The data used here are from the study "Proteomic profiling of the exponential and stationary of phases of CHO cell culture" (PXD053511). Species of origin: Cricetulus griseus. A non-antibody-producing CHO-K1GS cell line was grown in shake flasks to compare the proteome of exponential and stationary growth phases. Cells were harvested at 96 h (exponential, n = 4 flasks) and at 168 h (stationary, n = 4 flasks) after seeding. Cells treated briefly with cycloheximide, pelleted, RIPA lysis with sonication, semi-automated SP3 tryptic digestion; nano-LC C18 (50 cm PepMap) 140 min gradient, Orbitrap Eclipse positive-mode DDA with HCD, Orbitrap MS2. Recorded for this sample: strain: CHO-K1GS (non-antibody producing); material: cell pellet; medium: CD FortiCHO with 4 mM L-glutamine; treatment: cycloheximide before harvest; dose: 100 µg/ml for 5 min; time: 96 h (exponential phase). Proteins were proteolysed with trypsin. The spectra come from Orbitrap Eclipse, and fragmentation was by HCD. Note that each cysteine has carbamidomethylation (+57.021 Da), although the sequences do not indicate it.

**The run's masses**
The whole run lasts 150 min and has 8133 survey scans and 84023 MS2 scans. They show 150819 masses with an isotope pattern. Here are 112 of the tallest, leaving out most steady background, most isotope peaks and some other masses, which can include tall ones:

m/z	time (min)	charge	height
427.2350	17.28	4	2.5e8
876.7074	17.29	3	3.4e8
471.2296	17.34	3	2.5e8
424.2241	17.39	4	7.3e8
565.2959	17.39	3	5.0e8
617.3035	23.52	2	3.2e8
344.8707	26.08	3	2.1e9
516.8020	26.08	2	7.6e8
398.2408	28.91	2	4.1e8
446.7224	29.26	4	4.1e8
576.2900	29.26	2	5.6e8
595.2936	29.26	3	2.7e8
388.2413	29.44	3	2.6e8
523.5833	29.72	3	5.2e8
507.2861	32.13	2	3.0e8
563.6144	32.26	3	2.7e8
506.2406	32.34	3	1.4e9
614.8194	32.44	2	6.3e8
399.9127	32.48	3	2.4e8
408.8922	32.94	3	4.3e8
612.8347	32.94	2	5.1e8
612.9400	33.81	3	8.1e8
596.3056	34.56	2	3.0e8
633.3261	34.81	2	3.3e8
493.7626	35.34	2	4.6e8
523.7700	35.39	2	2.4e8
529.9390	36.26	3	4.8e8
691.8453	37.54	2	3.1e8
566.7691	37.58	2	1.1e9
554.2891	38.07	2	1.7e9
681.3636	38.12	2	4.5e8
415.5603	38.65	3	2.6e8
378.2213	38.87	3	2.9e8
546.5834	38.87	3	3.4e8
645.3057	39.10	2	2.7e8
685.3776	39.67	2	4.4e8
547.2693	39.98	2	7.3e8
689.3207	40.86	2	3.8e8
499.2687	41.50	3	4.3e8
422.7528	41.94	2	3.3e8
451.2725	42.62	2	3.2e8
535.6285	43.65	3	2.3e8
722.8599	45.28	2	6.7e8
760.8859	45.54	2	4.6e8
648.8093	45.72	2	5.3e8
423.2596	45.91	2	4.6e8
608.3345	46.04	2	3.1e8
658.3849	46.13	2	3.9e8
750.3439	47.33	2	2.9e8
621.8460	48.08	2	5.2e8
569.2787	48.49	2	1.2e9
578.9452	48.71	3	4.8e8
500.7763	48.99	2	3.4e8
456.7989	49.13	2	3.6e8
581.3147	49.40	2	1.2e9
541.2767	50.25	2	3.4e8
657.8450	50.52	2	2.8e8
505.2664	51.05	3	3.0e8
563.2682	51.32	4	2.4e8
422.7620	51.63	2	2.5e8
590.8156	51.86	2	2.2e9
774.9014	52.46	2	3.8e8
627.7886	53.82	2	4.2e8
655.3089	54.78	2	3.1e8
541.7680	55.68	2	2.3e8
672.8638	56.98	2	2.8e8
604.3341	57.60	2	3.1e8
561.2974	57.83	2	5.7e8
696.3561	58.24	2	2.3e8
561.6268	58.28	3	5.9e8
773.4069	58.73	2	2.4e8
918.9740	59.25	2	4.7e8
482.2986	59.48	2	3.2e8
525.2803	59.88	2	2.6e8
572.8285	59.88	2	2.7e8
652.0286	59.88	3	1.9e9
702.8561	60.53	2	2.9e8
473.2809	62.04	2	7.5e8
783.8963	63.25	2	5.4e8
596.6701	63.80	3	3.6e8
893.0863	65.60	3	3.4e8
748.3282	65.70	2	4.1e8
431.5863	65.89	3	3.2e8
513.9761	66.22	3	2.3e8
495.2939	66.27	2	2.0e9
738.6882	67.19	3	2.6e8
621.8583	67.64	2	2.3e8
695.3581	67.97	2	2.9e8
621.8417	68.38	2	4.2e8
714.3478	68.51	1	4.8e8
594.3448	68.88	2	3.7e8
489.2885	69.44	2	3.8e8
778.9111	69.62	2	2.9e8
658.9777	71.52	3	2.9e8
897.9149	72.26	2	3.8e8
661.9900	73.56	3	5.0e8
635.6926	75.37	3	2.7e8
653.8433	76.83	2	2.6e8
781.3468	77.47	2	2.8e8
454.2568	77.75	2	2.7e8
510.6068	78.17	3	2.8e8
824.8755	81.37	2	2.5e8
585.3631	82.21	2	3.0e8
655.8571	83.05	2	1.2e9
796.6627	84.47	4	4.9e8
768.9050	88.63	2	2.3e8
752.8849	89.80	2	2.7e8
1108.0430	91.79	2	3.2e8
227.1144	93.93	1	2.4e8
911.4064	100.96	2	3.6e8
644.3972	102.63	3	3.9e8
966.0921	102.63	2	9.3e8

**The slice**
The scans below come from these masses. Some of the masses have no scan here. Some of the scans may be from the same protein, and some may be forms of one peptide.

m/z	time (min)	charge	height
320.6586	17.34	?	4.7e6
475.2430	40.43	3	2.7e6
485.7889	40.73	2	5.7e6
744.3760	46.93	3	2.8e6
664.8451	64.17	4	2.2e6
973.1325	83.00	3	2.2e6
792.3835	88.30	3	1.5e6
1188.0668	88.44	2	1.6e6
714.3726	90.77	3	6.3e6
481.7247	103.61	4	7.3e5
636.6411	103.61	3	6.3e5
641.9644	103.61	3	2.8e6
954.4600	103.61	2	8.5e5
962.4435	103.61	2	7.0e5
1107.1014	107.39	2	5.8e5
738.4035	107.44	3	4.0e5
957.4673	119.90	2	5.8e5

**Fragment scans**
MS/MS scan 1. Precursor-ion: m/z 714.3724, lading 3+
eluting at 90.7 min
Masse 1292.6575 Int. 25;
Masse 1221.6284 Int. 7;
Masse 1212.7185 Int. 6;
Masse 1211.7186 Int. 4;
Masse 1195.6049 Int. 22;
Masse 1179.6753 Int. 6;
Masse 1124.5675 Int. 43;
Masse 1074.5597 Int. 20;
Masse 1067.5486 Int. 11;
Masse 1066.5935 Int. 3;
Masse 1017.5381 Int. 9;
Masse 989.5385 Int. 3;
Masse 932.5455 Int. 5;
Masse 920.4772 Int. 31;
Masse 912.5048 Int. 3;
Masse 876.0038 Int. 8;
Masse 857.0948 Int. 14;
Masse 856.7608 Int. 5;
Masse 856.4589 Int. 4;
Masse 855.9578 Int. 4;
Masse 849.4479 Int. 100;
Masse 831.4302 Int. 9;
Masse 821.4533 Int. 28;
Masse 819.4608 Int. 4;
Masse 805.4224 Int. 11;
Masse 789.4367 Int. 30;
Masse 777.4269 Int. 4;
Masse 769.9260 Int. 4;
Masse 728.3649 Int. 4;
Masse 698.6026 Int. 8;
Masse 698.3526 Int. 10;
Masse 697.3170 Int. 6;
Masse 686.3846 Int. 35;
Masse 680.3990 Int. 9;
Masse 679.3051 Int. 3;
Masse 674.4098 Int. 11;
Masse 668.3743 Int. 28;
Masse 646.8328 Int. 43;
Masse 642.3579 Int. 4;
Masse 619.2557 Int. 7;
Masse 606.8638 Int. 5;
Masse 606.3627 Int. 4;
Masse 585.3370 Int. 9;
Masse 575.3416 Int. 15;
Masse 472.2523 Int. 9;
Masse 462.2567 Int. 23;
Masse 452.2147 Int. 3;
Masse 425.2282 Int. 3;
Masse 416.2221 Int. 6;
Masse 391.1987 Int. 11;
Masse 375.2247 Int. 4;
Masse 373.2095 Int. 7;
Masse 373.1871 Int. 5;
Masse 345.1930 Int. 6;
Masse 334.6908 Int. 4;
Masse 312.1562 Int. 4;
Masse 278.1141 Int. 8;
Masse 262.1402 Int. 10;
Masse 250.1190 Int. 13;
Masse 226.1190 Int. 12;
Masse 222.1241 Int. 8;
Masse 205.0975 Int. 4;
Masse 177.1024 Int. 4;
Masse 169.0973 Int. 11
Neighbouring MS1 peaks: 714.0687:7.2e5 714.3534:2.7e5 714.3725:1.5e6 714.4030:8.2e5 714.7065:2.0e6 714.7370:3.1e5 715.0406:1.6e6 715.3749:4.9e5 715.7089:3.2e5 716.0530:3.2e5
Fragment matches: b7 (849.4479), y10 (1124.5675), y12²⁺ (646.8328), b6 (686.3846), y8 (920.4772), y7 (789.4367), b6-H2O (668.3743), a7 (821.4533), y12 (1292.6575), y4 (462.2567), y11 (1195.6049), b10 (1074.5597), y5 (575.3416), PAG internal (226.1190), y9 (1067.5486), y6 (674.4098), PA internal (169.0973), y2 (262.1402), b9 (1017.5381), b5 (585.3370), b4 (472.2523), b7-H2O (831.4302), b11 (1221.6284), PAGFMD internal (619.2557), b7-H2O²⁺ (416.2221), PAGF internal (373.1871), y13²⁺ (728.3649), y3 (375.2247), b6-H2O²⁺ (334.6908), GF-CO internal (177.1024), GF internal (205.0975), a9 (989.5385), b7²⁺ (425.2282)
Potential peptides:
1. VRTDITYPAGFMDVISIDK	firm, 99%

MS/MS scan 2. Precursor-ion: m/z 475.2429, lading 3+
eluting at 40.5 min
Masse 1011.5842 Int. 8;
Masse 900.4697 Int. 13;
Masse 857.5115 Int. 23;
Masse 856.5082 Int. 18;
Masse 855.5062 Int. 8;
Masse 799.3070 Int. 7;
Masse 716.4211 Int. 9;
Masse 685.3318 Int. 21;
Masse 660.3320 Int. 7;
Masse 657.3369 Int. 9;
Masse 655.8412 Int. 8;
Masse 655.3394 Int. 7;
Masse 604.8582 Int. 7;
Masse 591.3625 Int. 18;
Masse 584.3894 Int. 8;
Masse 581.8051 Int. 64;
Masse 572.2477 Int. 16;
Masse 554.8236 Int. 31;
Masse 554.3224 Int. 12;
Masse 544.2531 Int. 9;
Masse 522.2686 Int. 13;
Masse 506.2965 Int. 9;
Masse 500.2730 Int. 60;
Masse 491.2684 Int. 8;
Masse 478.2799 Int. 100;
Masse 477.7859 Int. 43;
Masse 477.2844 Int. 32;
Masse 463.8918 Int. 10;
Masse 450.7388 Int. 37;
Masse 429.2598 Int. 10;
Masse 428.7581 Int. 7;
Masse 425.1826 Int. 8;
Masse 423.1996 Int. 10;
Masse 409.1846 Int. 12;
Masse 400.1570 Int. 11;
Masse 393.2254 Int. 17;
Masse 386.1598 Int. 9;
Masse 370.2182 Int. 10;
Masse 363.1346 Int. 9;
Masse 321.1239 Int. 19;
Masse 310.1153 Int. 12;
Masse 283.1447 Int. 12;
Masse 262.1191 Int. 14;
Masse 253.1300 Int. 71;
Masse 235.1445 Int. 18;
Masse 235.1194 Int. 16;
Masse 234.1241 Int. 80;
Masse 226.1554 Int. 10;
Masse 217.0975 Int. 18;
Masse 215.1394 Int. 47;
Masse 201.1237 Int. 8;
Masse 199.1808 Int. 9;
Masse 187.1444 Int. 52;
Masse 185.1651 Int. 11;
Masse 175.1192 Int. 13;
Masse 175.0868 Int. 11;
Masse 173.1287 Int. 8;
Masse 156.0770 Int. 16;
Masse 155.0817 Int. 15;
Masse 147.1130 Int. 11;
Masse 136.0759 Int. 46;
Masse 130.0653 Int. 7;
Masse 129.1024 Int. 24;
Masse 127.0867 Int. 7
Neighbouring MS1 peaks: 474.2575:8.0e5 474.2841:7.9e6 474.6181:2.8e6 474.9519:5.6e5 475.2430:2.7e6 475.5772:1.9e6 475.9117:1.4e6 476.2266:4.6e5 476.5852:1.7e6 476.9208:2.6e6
Fragment matches: y4 (478.2799), a2 (234.1241), y2 (253.1300), y10²⁺ (581.8051), y9²⁺ (500.2730), imm(Y) (136.0759), y8²⁺ (450.7388), y5 (591.3625), y7²⁺ (393.2254), y2-H2O (235.1194), y1 (156.0770), b2 (262.1191), y8 (900.4697), VDGH internal (409.1846), DGH internal (310.1153), DGHI internal (423.1996), PK internal (226.1554), y9-H2O²⁺ (491.2684), b3 (425.1826), y11²⁺+i (655.8412), y11²⁺ (655.3394)
Potential peptides:
1. NFYVDGHIPKPH	firm, 99%

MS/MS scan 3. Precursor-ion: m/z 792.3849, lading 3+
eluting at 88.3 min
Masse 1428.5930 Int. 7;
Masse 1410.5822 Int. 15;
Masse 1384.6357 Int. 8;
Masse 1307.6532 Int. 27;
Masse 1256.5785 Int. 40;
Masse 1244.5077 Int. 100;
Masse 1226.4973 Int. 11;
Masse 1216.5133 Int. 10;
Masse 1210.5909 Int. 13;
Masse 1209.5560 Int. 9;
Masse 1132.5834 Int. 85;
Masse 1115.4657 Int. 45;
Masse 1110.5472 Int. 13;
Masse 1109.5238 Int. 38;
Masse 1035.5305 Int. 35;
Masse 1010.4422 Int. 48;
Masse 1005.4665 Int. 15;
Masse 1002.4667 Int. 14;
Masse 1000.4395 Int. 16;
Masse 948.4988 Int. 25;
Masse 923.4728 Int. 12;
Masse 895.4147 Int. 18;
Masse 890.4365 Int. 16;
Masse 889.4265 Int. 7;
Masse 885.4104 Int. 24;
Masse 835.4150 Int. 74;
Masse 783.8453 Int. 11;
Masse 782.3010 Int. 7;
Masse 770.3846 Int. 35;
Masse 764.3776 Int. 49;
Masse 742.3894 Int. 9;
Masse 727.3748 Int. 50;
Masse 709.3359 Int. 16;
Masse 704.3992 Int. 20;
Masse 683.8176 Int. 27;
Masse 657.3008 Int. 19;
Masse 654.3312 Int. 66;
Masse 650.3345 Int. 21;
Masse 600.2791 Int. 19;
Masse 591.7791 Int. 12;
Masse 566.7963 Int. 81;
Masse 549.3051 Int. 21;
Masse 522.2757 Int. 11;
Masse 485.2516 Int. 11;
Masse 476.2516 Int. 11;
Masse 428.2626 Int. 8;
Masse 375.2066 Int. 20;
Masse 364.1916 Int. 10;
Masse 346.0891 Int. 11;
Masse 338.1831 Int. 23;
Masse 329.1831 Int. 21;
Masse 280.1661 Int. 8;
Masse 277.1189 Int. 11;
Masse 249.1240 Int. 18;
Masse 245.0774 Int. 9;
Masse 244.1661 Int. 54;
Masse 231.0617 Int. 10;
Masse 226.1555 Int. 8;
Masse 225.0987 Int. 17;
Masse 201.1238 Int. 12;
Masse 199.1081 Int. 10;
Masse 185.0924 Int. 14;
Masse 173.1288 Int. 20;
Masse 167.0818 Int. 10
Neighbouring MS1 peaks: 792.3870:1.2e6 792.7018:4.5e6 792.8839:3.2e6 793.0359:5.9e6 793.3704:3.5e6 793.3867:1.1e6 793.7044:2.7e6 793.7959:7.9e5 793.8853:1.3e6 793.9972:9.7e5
Fragment matches: y7 (727.3748), b7 (704.3992), y8 (890.4365), y9 (1005.4665), y7²⁺ (364.1916), y11 (1209.5560), y4 (428.2626)
Potential peptides:
1. LPPEPGLPDSYGFDYPSDVGPR	good, 90%

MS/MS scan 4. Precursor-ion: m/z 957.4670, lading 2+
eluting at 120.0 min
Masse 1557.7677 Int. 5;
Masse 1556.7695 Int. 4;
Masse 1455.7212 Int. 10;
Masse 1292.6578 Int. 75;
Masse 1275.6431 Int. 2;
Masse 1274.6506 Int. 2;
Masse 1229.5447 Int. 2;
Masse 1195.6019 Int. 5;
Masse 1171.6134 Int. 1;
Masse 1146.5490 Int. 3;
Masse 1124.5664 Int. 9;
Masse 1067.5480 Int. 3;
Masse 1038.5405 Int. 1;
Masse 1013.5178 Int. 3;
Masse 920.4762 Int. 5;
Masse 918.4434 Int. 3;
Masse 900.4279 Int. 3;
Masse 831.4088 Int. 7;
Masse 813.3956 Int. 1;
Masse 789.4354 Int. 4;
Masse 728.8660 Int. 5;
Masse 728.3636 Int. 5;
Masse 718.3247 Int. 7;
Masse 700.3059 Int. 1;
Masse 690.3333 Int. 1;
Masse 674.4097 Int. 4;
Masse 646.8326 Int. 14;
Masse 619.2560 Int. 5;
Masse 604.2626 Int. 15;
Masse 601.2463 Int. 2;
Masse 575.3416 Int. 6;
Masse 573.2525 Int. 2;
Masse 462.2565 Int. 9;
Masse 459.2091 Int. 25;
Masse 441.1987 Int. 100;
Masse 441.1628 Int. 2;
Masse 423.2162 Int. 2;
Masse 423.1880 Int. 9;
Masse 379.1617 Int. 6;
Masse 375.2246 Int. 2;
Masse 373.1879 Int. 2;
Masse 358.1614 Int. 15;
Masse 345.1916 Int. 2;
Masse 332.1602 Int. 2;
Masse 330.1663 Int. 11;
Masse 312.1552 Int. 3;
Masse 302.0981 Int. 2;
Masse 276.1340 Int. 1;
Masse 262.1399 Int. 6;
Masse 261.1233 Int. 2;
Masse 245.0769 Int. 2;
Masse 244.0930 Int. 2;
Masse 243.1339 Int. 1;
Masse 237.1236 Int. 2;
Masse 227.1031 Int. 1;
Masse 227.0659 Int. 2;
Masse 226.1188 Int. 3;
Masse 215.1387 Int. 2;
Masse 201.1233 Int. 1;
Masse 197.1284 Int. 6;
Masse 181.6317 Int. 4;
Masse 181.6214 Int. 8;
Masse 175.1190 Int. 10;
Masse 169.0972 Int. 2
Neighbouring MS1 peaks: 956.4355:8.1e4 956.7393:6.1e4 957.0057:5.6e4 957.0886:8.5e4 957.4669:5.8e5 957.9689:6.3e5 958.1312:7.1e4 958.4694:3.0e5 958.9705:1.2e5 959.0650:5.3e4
Against scan 1, this peptide measures about 227.18 Da lighter. The peaks in common include that scan's y7, y8, y9, y10, y11, y12, y12²⁺ and y13²⁺. Shifted by that mass: that scan's b4 to 245.0769 (b2 here), b5 to 358.1614 (b3 here), b6 to 459.2091 (b4 here).
Fragment matches: b4-H2O (441.1987), y12 (1292.6578), b4 (459.2091), b3 (358.1614), b5-H2O (604.2626), y12²⁺ (646.8326), a3 (330.1663), y13 (1455.7212), y10 (1124.5664), y4 (462.2565), IT-H2O internal (197.1284), y5 (575.3416), y2 (262.1399), PAGFMD internal (619.2560), y13²⁺+i (728.8660), y8 (920.4762), y11 (1195.6019), y14+i (1557.7677), y13²⁺ (728.3636), y14 (1556.7695), y6 (674.4097), y7 (789.4354), y9 (1067.5480), PAG internal (226.1188), IT internal (215.1387), b2 (245.0769), PAGF internal (373.1879), y12-H2O+i (1275.6431), y12-H2O (1274.6506), b2-H2O (227.0659), y3 (375.2246), YP internal (261.1233), PA internal (169.0972), YPA internal (332.1602), IS internal (201.1233), AGF internal (276.1340)
Potential peptides:
1. (+27.99)-TDITYPAGFMDVISIDK	fair, 75%
2. T(+27.99)DITYPAGFMDVISIDK	speculative, 15%

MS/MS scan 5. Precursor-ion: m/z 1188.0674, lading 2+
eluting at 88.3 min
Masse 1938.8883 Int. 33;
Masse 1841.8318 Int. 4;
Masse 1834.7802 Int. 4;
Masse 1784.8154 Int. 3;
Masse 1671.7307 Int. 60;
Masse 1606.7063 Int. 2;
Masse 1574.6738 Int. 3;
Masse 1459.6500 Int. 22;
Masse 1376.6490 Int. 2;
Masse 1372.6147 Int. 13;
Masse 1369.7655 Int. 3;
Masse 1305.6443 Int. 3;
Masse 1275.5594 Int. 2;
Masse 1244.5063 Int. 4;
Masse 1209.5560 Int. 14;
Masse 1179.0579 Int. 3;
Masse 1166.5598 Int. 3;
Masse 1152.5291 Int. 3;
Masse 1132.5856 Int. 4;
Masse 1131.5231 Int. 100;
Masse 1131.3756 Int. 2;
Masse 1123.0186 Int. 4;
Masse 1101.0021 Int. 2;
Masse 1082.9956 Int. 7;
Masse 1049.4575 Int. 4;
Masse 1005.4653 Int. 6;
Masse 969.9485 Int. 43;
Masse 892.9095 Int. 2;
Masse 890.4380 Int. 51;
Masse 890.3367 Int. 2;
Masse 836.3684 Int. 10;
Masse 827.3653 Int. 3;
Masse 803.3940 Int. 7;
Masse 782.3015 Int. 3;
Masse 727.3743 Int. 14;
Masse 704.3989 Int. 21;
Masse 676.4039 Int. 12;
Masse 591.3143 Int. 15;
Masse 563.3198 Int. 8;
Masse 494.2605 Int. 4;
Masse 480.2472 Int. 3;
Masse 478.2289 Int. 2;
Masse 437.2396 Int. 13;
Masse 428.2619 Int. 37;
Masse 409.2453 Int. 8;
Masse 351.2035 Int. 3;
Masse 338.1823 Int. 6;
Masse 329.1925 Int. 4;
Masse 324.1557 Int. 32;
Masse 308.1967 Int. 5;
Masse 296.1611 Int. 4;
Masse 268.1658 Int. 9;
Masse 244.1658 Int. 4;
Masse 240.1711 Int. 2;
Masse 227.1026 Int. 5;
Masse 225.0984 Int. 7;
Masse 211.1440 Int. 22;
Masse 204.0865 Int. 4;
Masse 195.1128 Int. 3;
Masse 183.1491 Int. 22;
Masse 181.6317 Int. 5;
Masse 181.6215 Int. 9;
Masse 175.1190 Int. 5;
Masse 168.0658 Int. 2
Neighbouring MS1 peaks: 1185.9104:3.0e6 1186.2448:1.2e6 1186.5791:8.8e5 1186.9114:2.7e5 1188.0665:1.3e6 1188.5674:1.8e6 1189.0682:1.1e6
The same neutral mass as scan 3, in a different charge state and at about the same time. The peaks in common include scan 3's b7, y4, y7, y8, y9 and y11.
Fragment matches: y21²⁺ (1131.5231), y15 (1671.7307), y8 (890.4380), y18²⁺ (969.9485), y4 (428.2619), y18 (1938.8883), PPE internal (324.1557), a2 (183.1491), b2 (211.1440), y13 (1459.6500), b7 (704.3989), b6 (591.3143), y7 (727.3743), y11 (1209.5560), b4 (437.2396), y12 (1372.6147), a7 (676.4039), y15²⁺ (836.3684), PGL internal (268.1658), a6 (563.3198), a4 (409.2453), y20²⁺ (1082.9956), y9 (1005.4653), PE internal (227.1026), y1 (175.1190), b3 (308.1967), PEPGL internal (494.2605), y21-NH3²⁺ (1123.0186), y3 (329.1925), y17 (1841.8318), prec-H2O²⁺ (1179.0579), y14 (1574.6738), PGLPD internal (480.2472), PP internal (195.1128), y10 (1152.5291), y16 (1784.8154), y15-H2O²⁺ (827.3653), PPEPG internal (478.2289), y16²⁺ (892.9095)
Potential peptides:
1. LPPEPGLPDSYGFDYPSDVGPR	firm, 99%

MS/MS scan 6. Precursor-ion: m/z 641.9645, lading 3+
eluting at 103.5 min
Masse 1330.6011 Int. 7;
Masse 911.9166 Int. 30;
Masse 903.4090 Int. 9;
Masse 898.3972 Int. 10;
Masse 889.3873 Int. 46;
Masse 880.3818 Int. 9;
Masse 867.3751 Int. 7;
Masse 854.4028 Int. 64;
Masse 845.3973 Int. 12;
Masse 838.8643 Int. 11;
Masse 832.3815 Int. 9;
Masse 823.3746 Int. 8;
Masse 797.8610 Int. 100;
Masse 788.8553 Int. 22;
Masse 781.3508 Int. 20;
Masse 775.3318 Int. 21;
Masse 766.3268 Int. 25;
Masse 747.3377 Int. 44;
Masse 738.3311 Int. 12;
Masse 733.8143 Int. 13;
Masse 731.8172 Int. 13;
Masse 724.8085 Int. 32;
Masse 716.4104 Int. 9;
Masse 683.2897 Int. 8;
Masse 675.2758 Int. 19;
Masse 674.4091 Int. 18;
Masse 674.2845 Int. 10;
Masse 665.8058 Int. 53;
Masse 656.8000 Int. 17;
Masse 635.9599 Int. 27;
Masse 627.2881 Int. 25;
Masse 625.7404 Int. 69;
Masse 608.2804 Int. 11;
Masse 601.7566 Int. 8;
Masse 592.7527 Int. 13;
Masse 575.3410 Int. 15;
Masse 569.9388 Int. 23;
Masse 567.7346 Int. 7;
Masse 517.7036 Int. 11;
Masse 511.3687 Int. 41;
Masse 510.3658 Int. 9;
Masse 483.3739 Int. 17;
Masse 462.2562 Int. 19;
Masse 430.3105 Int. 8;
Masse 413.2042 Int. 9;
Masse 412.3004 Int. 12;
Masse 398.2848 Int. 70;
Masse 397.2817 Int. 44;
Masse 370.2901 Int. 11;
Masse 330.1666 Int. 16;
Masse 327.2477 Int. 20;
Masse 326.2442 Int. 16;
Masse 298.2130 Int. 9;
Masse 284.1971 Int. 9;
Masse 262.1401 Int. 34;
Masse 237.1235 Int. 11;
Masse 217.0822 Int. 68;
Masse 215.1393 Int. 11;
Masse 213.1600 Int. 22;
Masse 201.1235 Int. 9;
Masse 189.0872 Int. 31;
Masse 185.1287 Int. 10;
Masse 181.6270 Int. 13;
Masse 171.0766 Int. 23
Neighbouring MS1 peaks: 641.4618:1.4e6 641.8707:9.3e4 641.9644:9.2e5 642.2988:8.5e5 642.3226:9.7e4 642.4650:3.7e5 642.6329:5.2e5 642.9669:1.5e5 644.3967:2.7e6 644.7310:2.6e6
Compared with scan 1, this peptide measures about 217.22 Da lighter. Recurring here: scan 1's y2, y4, y5 and y6.
Fragment matches: y14²⁺ (797.8610), b2 (217.0822), y15²⁺ (854.4028), y12²⁺ (665.8058), y13²⁺ (747.3377), y2 (262.1401), a2 (189.0872), y16²⁺ (911.9166), prec-H2O³⁺ (635.9599), y15³⁺ (569.9388), y14-H2O²⁺ (788.8553), VI internal (213.1600), y4 (462.2562), y6 (674.4091), y12-H2O²⁺ (656.8000), b3 (330.1666), y5 (575.3410), y15-H2O²⁺ (845.3973), y13-H2O²⁺ (738.3311), y16³⁺ (608.2804), IT internal (215.1393), IS internal (201.1235), b4-H2O (413.2042), y16-NH3²⁺ (903.4090), y12 (1330.6011)
Potential peptides:
1. TDITYPAGFMDVISIDK and a calcium ion in place of two protons (+37.947 Da), position not fixed by the fragments	good, 90%

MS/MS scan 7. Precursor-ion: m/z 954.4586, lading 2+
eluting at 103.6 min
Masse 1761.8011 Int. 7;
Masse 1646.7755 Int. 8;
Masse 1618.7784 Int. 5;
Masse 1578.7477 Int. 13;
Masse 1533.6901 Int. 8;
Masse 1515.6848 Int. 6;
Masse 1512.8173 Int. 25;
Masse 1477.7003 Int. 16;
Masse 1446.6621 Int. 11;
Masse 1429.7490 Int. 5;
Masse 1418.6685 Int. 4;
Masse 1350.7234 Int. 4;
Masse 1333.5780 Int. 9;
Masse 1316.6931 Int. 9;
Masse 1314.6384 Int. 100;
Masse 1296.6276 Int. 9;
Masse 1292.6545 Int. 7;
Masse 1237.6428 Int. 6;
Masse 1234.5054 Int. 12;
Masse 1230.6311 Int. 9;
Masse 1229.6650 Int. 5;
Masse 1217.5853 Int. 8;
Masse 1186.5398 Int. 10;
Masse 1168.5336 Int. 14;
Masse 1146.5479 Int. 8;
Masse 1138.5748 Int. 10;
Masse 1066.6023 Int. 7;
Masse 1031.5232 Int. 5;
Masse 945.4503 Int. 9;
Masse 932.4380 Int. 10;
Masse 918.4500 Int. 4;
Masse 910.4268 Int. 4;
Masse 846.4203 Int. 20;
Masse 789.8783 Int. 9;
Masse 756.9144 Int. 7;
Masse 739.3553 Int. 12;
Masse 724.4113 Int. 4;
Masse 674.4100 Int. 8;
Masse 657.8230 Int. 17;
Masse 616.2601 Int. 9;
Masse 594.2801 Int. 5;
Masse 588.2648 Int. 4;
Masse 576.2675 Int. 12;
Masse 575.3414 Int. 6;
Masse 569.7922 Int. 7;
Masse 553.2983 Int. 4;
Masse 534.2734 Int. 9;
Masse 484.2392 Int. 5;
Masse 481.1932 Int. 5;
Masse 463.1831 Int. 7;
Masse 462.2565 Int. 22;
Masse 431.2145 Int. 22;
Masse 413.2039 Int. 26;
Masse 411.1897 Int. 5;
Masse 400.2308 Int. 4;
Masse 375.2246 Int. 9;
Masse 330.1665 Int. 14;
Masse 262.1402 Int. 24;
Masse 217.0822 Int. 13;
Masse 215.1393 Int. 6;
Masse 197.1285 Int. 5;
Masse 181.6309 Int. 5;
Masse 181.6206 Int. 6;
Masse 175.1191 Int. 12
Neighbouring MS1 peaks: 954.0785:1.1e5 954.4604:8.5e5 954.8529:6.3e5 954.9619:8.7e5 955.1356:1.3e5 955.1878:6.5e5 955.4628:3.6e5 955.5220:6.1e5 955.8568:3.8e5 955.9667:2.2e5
Relative to scan 6, the neutral mass is about 15.97 Da lighter. The peaks in common include scan 6's b2, b3, y2, y4, y5 and y6. Shifted by that mass, divided by the ion's charge: scan 6's y12 to 1314.6384, y12²⁺ to 657.8230, y13²⁺ to 739.3553, y14²⁺ to 789.8783, y15²⁺ to 846.4203.
Fragment matches: y12 (1314.6384), b4-H2O (413.2039), y2 (262.1402), b4 (431.2145), y4 (462.2565), y15²⁺ (846.4203), y12²⁺ (657.8230), y13 (1477.7003), b3 (330.1665), y14 (1578.7477), b2 (217.0822), b5-H2O (576.2675), y13²⁺ (739.3553), b11 (1234.5054), b13 (1446.6621), prec-H2O²⁺ (945.4503), y3 (375.2246), b12 (1333.5780), y14²⁺ (789.8783), y12-H2O (1296.6276), y6 (674.4100), b15 (1646.7755), b14 (1533.6901), y10 (1146.5479), y11 (1217.5853), b16 (1761.8011), b14-H2O (1515.6848), y5 (575.3414), IT internal (215.1393), IT-H2O internal (197.1285), b5 (594.2801), a15 (1618.7784), a13 (1418.6685)
Potential peptides:
1. TDITYPAGFMDVISIDK + a sodium ion in place of a proton (+21.982 Da) (site open)	good, 90%

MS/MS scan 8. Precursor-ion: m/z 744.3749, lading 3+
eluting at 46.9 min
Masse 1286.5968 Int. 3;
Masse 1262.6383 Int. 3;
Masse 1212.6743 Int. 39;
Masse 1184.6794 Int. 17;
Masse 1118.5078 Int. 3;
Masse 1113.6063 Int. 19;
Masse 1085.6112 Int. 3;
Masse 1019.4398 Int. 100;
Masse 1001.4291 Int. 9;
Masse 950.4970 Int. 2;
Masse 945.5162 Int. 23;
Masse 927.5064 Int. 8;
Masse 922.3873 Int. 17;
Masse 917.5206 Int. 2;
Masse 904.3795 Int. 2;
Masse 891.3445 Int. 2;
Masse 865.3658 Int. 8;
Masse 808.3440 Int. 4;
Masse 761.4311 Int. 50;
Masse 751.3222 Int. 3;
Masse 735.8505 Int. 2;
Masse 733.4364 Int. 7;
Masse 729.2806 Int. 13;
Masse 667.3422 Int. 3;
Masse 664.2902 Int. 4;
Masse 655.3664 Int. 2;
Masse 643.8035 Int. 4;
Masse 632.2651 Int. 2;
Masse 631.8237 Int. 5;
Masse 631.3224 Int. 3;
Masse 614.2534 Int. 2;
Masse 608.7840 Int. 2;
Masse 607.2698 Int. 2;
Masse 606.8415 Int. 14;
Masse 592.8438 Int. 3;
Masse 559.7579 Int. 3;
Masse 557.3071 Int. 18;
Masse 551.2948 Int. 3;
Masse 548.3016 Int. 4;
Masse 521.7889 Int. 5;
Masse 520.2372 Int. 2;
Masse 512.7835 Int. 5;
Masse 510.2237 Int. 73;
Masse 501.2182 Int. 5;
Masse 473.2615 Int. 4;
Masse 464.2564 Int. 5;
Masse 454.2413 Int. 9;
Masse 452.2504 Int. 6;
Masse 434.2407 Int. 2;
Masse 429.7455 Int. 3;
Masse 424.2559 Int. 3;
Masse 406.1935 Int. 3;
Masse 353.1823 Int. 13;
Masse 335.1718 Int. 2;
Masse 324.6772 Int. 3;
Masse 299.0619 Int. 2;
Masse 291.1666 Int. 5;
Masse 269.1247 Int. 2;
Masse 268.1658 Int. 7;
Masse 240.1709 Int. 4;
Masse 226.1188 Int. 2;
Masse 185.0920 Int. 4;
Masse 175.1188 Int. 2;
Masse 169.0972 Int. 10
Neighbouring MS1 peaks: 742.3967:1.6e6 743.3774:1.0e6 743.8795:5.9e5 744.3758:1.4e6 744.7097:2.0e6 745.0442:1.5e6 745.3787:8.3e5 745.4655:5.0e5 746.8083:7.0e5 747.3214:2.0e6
Fragment matches: y12 (1019.4398), y12²⁺ (510.2237), b7 (761.4311), b12 (1212.6743), b9 (945.5162), b11 (1113.6063), b11²⁺ (557.3071), a12 (1184.6794), y11 (922.3873), b12²⁺ (606.8415), PSPA internal (353.1823), PA internal (169.0972), b4 (454.2413), y12-H2O (1001.4291), y10 (865.3658), b9-H2O (927.5064), PAV internal (268.1658), a7 (733.4364), PSPAV internal (452.2504), b9-H2O²⁺ (464.2564), y3 (291.1666), b10²⁺ (521.7889), b10-H2O²⁺ (512.7835), y12-H2O²⁺ (501.2182), y15²⁺ (643.8035), PS internal (185.0920), y9 (808.3440), b9²⁺ (473.2615), y7 (664.2902), b11-H2O²⁺ (548.3016), y13²⁺ (559.7579), y15 (1286.5968), b8²⁺ (429.7455), b5 (551.2948), y8 (751.3222), a11 (1085.6112), y13 (1118.5078), b6²⁺ (324.6772), b6-NH3 (631.3224), y4 (406.1935), y5 (520.2372), y17²⁺ (735.8505), a9 (917.5206), y6 (607.2698), b13²⁺ (655.3664), y11-H2O (904.3795), PGGG internal (269.1247)
Potential peptides:
1. RPAEPPLPSPAVPGGGSGSNN(+0.98)GSK	firm, 98%

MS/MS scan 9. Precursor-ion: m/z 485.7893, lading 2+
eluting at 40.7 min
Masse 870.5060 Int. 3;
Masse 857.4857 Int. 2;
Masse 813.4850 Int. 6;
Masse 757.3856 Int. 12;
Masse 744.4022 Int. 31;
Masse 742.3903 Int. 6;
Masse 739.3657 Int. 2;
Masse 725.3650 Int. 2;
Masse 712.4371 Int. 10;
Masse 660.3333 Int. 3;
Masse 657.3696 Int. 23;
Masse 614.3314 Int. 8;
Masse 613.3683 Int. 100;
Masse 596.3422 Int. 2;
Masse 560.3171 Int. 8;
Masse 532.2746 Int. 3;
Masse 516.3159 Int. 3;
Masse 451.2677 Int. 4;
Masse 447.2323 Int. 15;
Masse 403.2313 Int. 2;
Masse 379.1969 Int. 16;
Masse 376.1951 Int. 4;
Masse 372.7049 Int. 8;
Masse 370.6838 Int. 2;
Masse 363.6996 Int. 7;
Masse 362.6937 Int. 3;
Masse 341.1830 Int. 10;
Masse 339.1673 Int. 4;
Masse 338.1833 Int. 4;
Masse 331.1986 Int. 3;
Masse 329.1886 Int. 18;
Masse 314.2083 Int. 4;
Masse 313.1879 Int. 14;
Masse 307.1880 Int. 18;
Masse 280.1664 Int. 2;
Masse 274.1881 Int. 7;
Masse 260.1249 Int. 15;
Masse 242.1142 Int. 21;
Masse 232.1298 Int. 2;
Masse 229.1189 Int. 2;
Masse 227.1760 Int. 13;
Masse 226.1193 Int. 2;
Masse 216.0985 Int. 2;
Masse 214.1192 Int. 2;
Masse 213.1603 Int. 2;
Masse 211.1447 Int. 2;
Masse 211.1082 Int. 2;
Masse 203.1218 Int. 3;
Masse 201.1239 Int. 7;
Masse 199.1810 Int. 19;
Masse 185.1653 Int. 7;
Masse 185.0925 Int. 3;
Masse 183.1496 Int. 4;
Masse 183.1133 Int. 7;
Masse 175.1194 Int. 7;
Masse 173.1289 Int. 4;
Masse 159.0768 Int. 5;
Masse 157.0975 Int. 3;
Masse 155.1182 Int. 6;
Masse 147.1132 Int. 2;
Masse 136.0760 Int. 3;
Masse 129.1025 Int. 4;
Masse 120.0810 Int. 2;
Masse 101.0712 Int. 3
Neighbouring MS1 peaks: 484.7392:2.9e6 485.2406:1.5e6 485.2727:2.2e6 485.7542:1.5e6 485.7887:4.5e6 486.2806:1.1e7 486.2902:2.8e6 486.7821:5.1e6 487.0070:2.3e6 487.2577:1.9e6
Fragment matches: y7 (744.4022), y6 (657.3696), a2 (199.1810), y6²⁺ (329.1886), y4 (447.2323), b2 (227.1760), y5 (560.3171), y7²⁺ (372.7049), y1 (175.1194), y7-H2O²⁺ (363.6996), b3 (314.2083), y3 (376.1951), y8 (857.4857)
Potential peptides:
1. LLSPIASNR	firm, 99%
Looks chimeric with: TGTVPLEVR, charge 2, m/z 486.28; its peaks: b2 (159.0768), b3 (260.1249), y2 (274.1881), y3 (403.2313), y4 (516.3159), y5 (613.3683), y6 (712.4371), y7 (813.4850), y8 (870.5060)

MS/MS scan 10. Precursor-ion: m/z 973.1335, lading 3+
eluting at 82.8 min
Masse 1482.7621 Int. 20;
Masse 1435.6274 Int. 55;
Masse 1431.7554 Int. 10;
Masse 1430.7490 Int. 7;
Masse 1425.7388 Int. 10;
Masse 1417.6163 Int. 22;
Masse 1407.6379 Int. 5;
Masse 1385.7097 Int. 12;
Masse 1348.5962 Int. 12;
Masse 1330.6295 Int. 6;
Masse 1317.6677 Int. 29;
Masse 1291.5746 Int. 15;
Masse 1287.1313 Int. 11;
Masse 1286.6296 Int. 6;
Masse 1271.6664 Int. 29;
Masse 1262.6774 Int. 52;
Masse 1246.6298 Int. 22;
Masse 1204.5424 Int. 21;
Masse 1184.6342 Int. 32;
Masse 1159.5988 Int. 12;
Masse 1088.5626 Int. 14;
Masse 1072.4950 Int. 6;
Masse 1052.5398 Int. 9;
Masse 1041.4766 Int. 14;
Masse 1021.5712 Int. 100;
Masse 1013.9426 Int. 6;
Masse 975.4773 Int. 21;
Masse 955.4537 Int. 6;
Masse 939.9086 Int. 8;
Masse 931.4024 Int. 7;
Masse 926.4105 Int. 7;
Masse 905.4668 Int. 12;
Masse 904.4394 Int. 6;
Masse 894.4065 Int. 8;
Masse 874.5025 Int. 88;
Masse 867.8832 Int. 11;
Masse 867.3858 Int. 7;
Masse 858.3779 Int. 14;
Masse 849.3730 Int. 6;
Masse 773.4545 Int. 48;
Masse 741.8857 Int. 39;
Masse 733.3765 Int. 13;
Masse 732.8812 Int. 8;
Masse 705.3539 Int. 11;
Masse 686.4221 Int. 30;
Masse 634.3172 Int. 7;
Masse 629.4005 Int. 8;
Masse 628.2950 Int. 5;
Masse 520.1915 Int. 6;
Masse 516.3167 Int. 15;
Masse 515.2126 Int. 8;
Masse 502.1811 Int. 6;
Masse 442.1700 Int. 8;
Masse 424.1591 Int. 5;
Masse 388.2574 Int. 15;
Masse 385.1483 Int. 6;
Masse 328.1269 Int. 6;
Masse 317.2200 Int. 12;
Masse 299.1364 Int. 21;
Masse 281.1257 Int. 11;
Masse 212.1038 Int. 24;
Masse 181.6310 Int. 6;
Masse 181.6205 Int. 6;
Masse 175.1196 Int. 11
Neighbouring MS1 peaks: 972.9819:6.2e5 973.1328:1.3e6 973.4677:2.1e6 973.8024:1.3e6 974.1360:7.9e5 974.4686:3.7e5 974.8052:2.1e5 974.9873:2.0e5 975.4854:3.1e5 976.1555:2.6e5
Fragment matches: y10 (1021.5712), y9 (874.5025), b16 (1435.6274), y8 (773.4545), y14²⁺ (741.8857), y11 (1184.6342), y7 (686.4221), y12 (1271.6664), PN internal (212.1038), b16-H2O (1417.6163), SPN internal (299.1364), b13 (1204.5424), y14 (1482.7621), y4 (388.2574), b14 (1291.5746), y5 (516.3167), b12 (1041.4766), b19-H2O²⁺ (858.3779), y14-NH3²⁺ (733.3765), y13 (1385.7097), b15 (1348.5962), y3 (317.2200), SPN-H2O internal (281.1257), y25²⁺+i (1287.1313), b19²⁺+i (867.8832), b20-H2O²⁺ (939.9086), b7-H2O (442.1700), y14-H2O²⁺ (732.8812), b11 (894.4065), y6 (629.4005), b19²⁺ (867.3858), b6-H2O (385.1483), b21-NH3²⁺ (1013.9426), y25²⁺ (1286.6296), b5-H2O (328.1269), a16 (1407.6379)
Potential peptides:
1. SGGGSGGPLSHFYSGSPNSYFTSGLQAGLK	firm, 99%

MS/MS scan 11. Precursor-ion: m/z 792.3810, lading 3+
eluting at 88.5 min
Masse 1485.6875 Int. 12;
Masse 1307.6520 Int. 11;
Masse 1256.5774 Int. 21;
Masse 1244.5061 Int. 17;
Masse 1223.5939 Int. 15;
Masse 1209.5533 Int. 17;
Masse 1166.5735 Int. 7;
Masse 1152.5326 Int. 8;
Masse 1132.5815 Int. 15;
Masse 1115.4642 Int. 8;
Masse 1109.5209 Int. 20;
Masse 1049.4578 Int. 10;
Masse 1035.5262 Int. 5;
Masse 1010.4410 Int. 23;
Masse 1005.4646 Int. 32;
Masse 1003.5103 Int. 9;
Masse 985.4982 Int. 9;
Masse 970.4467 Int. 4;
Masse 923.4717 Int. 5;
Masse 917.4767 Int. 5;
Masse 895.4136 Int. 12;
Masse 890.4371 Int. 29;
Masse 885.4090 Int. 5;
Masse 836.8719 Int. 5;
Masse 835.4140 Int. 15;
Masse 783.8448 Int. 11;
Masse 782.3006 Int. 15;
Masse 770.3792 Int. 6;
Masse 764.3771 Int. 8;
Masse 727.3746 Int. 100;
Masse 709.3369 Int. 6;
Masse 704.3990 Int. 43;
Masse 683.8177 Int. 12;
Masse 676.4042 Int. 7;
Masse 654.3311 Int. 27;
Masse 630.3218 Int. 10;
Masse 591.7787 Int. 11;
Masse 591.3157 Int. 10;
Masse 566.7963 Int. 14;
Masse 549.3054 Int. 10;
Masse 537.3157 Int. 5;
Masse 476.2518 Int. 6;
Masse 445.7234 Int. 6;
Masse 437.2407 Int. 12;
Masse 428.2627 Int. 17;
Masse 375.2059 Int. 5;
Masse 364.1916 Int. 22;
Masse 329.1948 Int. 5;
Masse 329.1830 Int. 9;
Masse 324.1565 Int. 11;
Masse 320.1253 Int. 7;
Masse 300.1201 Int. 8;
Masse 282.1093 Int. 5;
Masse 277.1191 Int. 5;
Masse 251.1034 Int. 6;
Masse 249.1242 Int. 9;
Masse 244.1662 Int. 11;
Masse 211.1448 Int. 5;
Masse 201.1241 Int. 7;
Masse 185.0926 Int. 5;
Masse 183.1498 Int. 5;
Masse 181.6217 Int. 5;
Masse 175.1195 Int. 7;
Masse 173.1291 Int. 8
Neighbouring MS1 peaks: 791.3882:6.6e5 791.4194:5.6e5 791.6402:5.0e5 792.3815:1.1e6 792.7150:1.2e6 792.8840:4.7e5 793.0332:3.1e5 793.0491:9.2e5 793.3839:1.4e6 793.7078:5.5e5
The same neutral mass as scan 5, in a different charge state and at about the same time. Recurring here: scan 5's y1, y3, y4, y7, y8, y9, y10 and y11.
Fragment matches: y7 (727.3746), b7 (704.3990), y9 (1005.4646), y8 (890.4371), y7²⁺ (364.1916), y4 (428.2627), y11 (1209.5533), b12 (1223.5939), b14 (1485.6875), b4 (437.2407), PPE internal (324.1565), y6 (630.3218), b6 (591.3157), b10 (1003.5103), b10-H2O (985.4982), y10 (1152.5326), PDS internal (300.1201), GFD internal (320.1253), b11 (1166.5735), y1 (175.1195), a7 (676.4042), y8²⁺ (445.7234), SY internal (251.1034), PS internal (185.0926), y3 (329.1948), b2 (211.1448), PDS-H2O internal (282.1093), a2 (183.1498)
Potential peptides:
1. LPPEPGLPDSYGFDYPSDVGPR	firm, 99%
Looks chimeric with: SIQFVDWCPTGFK, charge 2, m/z 792.88; its peaks: b2 (201.1241), b3 (329.1830), b4 (476.2518), y5 (549.3054), y6 (709.3369), y7 (895.4136), y8 (1010.4410), y10 (1256.5774)

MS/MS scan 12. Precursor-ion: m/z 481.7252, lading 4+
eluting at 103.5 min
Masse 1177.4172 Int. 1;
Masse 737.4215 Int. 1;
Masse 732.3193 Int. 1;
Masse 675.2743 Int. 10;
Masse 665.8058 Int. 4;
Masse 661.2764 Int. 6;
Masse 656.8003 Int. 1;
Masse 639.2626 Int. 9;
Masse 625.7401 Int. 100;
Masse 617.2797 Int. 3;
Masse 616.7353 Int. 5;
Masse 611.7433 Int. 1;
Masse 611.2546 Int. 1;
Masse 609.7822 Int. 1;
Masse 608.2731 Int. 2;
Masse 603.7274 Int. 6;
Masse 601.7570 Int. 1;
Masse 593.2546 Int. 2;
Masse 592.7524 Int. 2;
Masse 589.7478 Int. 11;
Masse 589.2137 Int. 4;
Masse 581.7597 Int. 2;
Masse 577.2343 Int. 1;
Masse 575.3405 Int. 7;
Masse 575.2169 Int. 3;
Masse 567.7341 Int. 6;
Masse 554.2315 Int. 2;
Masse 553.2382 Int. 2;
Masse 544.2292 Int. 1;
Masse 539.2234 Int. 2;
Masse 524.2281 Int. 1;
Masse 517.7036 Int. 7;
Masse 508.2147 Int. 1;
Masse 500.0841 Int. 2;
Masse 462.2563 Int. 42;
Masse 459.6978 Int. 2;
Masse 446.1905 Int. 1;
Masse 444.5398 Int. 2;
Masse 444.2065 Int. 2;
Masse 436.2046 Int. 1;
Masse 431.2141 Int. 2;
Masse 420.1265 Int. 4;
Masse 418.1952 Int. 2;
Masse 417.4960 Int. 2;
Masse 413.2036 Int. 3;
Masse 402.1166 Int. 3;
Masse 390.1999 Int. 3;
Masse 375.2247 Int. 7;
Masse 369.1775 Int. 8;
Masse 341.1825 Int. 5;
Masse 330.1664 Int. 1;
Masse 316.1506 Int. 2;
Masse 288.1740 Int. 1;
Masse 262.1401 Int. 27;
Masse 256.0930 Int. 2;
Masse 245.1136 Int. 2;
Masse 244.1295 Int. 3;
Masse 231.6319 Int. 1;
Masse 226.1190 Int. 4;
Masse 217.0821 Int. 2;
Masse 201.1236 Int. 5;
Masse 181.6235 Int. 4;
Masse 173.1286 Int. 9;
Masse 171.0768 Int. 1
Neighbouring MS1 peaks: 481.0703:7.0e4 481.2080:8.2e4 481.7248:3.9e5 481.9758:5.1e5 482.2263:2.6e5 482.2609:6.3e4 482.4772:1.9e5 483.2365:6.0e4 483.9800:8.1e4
Same neutral mass as scan 6, in a different charge state and at about the same time. The peaks in common include that scan's b2, b3, y2, y4, y5 and y12²⁺.
Fragment matches: y4 (462.2563), y2 (262.1401), y5 (575.3405), y3 (375.2247), PAG internal (226.1190), y12²⁺ (665.8058), y2-H2O (244.1295), y11²⁺ (617.2797), b4-H2O (413.2036), SID internal (316.1506), y2-NH3 (245.1136), y10²⁺ (581.7597), b2 (217.0821), b4 (431.2141), y11-H2O²⁺ (608.2731), b3 (330.1664), y4²⁺ (231.6319), y5²⁺ (288.1740), y12-H2O²⁺ (656.8003)
Potential peptides:
1. TDITYPAGFMDVISIDK + a calcium ion in place of two protons (+37.947 Da) (site open)	good, 90%

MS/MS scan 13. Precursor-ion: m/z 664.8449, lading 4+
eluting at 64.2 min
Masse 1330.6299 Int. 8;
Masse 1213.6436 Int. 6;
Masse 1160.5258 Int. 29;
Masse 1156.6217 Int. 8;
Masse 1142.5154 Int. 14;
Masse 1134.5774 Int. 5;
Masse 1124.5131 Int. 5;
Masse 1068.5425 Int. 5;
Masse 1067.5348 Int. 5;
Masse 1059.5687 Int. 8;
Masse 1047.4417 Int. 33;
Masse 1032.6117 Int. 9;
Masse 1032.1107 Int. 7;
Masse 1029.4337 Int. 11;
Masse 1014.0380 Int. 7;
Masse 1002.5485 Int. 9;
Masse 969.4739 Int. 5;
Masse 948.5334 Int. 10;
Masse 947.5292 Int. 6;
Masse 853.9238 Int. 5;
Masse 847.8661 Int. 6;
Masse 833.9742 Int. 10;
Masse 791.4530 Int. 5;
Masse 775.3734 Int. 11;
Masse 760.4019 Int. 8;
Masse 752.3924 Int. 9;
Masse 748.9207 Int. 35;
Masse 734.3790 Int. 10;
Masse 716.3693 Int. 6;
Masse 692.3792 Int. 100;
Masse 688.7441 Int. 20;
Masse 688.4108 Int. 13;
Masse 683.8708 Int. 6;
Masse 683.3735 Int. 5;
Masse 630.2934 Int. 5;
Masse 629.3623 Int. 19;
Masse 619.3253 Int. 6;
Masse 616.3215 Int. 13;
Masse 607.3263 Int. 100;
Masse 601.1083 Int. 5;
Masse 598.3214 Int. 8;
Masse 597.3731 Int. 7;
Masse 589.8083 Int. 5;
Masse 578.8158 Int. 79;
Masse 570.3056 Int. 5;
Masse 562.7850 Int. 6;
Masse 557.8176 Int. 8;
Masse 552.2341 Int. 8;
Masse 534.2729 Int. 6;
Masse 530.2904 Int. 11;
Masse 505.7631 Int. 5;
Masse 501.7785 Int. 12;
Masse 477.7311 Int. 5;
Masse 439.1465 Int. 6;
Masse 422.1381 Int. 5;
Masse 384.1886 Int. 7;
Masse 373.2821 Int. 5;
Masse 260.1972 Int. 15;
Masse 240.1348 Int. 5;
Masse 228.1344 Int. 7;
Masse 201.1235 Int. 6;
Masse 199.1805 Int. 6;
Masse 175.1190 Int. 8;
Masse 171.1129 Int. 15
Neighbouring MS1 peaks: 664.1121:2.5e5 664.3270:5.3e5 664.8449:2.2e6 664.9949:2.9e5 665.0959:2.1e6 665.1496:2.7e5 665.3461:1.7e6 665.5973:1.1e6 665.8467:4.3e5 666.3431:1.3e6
Fragment matches: y14²⁺ (692.3792), y12²⁺ (607.3263), y11²⁺ (578.8158), y15²⁺ (748.9207), b12 (1047.4417), b13 (1160.5258), y2 (260.1972), b2 (171.1129), b13-H2O (1142.5154), y9²⁺ (501.7785), y10²⁺ (530.2904), b12-H2O (1029.4337), y17²⁺ (833.9742), y23³⁺ (752.3924), y9 (1002.5485), b15 (1330.6299), y11 (1156.6217), y10 (1059.5687), y12-H2O²⁺ (598.3214), b3 (228.1344), b5-H2O (384.1886), y5 (597.3731), y21²⁺ (1014.0380), y14-NH3²⁺ (683.8708), y12 (1213.6436), y14-H2O²⁺ (683.3735), y11-NH3²⁺ (570.3056), y3 (373.2821), b7 (630.2934), y7 (791.4530)
Potential peptides:
1. AVGSSPMGSSEGLLGLGPGPNGHSHLLK	firm, 99%

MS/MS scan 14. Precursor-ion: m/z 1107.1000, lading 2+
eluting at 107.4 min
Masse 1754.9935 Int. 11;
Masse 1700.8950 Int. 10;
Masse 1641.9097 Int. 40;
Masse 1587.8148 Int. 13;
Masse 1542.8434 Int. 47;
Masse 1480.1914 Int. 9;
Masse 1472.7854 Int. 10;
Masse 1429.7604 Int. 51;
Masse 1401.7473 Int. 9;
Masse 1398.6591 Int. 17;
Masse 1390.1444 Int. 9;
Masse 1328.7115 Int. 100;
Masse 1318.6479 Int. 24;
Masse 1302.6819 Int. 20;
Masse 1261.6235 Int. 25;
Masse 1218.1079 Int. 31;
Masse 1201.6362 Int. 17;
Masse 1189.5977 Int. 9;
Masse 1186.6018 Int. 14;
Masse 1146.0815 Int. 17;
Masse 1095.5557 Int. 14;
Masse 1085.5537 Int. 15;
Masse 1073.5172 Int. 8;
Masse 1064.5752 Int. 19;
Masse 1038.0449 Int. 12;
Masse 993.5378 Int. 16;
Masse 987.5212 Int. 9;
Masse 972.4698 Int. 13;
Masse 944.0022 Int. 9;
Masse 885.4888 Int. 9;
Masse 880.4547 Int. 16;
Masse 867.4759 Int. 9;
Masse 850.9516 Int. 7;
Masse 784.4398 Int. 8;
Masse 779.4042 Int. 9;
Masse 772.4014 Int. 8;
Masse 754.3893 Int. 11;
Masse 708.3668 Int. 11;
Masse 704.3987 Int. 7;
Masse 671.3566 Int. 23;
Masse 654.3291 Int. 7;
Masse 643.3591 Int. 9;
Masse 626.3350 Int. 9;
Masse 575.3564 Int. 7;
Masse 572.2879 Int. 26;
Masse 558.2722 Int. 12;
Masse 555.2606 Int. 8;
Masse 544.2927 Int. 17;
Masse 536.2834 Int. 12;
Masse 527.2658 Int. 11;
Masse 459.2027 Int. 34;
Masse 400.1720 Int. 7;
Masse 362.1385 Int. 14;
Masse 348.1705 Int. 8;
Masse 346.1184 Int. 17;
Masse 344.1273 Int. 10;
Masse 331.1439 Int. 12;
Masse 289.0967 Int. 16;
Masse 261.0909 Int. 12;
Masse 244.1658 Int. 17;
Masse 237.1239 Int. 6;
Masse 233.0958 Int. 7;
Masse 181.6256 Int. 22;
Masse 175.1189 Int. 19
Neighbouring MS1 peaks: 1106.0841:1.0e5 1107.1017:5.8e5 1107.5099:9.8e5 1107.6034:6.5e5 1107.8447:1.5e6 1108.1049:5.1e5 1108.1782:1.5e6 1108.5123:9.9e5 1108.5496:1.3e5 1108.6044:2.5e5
Fragment matches: y12 (1328.7115), y13 (1429.7604), y14 (1542.8434), y15 (1641.9097), b4 (459.2027), b5 (572.2879), b6 (671.3566), y2 (244.1658), GCQ internal (346.1184), a5 (544.2927), CQ internal (289.0967), b3 (331.1439), y16 (1754.9935), b8 (885.4888), b8-H2O (867.4759), a6 (643.3591), b7 (784.4398), b5-NH3 (555.2606), y5 (575.3564), y6 (704.3987), b6-NH3 (654.3291)
Potential peptides:
1. LGCQIVLTPELEGVEFALPK	good, 90%
Looks chimeric with: METYCNSGSTDTSSVIDAVTHALTAATPYTR, charge 3, m/z 1107.51; its peaks: y1 (175.1189), b2 (261.0909), b3 (362.1385), y4 (536.2834), y6 (708.3668), y7 (779.4042), y8 (880.4547), y9 (993.5378), y10 (1064.5752), y11 (1201.6362), y12 (1302.6819), y13 (1401.7473), y14 (1472.7854), y15 (1587.8148), y16 (1700.8950)

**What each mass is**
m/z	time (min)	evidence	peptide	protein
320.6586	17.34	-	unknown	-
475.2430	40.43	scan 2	NFYVDGHIPKPH	Ribonucleoprotein PTB-binding 1 (A0A061I4R2)
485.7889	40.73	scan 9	LLSPIASNR	Ribonucleoprotein PTB-binding 1 (A0A061I4R2)
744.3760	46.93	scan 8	RPAEPPLPSPAVPGGGSGSNN(+0.98)GSK	Ribonucleoprotein PTB-binding 1 (A0A061I4R2)
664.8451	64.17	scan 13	AVGSSPMGSSEGLLGLGPGPNGHSHLLK	Ribonucleoprotein PTB-binding 1 (A0A061I4R2)
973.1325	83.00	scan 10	SGGGSGGPLSHFYSGSPNSYFTSGLQAGLK	Ribonucleoprotein PTB-binding 1 (A0A061I4R2)
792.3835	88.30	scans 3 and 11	LPPEPGLPDSYGFDYPSDVGPR	Ribonucleoprotein PTB-binding 1 (A0A061I4R2)
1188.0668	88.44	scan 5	LPPEPGLPDSYGFDYPSDVGPR	Ribonucleoprotein PTB-binding 1 (A0A061I4R2)
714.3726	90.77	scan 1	VRTDITYPAGFMDVISIDK	RPS4
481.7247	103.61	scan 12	TDITYPAGFMDVISIDK + a calcium ion in place of two protons (+37.947 Da) (site open)	RPS4
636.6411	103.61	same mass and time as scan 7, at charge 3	TDITYPAGFMDVISIDK plus a sodium ion in place of a proton (+21.982 Da), site not determined	RPS4
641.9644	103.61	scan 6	TDITYPAGFMDVISIDK with a calcium ion in place of two protons (+37.947 Da) (unlocalised)	RPS4
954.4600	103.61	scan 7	TDITYPAGFMDVISIDK, carrying a sodium ion in place of a proton (+21.982 Da) at an undetermined site	RPS4
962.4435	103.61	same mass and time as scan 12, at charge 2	TDITYPAGFMDVISIDK and a calcium ion in place of two protons (+37.947 Da), position not fixed by the fragments	RPS4
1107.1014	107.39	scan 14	LGCQIVLTPELEGVEFALPK	Ribonucleoprotein PTB-binding 1 (A0A061I4R2)
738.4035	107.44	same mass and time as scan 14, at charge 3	LGCQIVLTPELEGVEFALPK	Ribonucleoprotein PTB-binding 1 (A0A061I4R2)
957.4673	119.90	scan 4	(+27.99)-TDITYPAGFMDVISIDK (site uncertain)	RPS4

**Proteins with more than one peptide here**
- Scans 1, 4, 6, 7 and 12: 2 peptides of Small ribosomal subunit protein eS4 (RPS4, P47961). These scans cover residues 76-94 of its 263 residues.
- Scans 2, 3, 5, 8, 9, 10, 11, 13 and 14: 7 peptides of Ribonucleoprotein PTB-binding 1 (H671_4g13235, A0A061I4R2). These scans cover residues 447-470, 478-508, 541-570, 577-604, 659-678 and 682-693 of its 693 residues.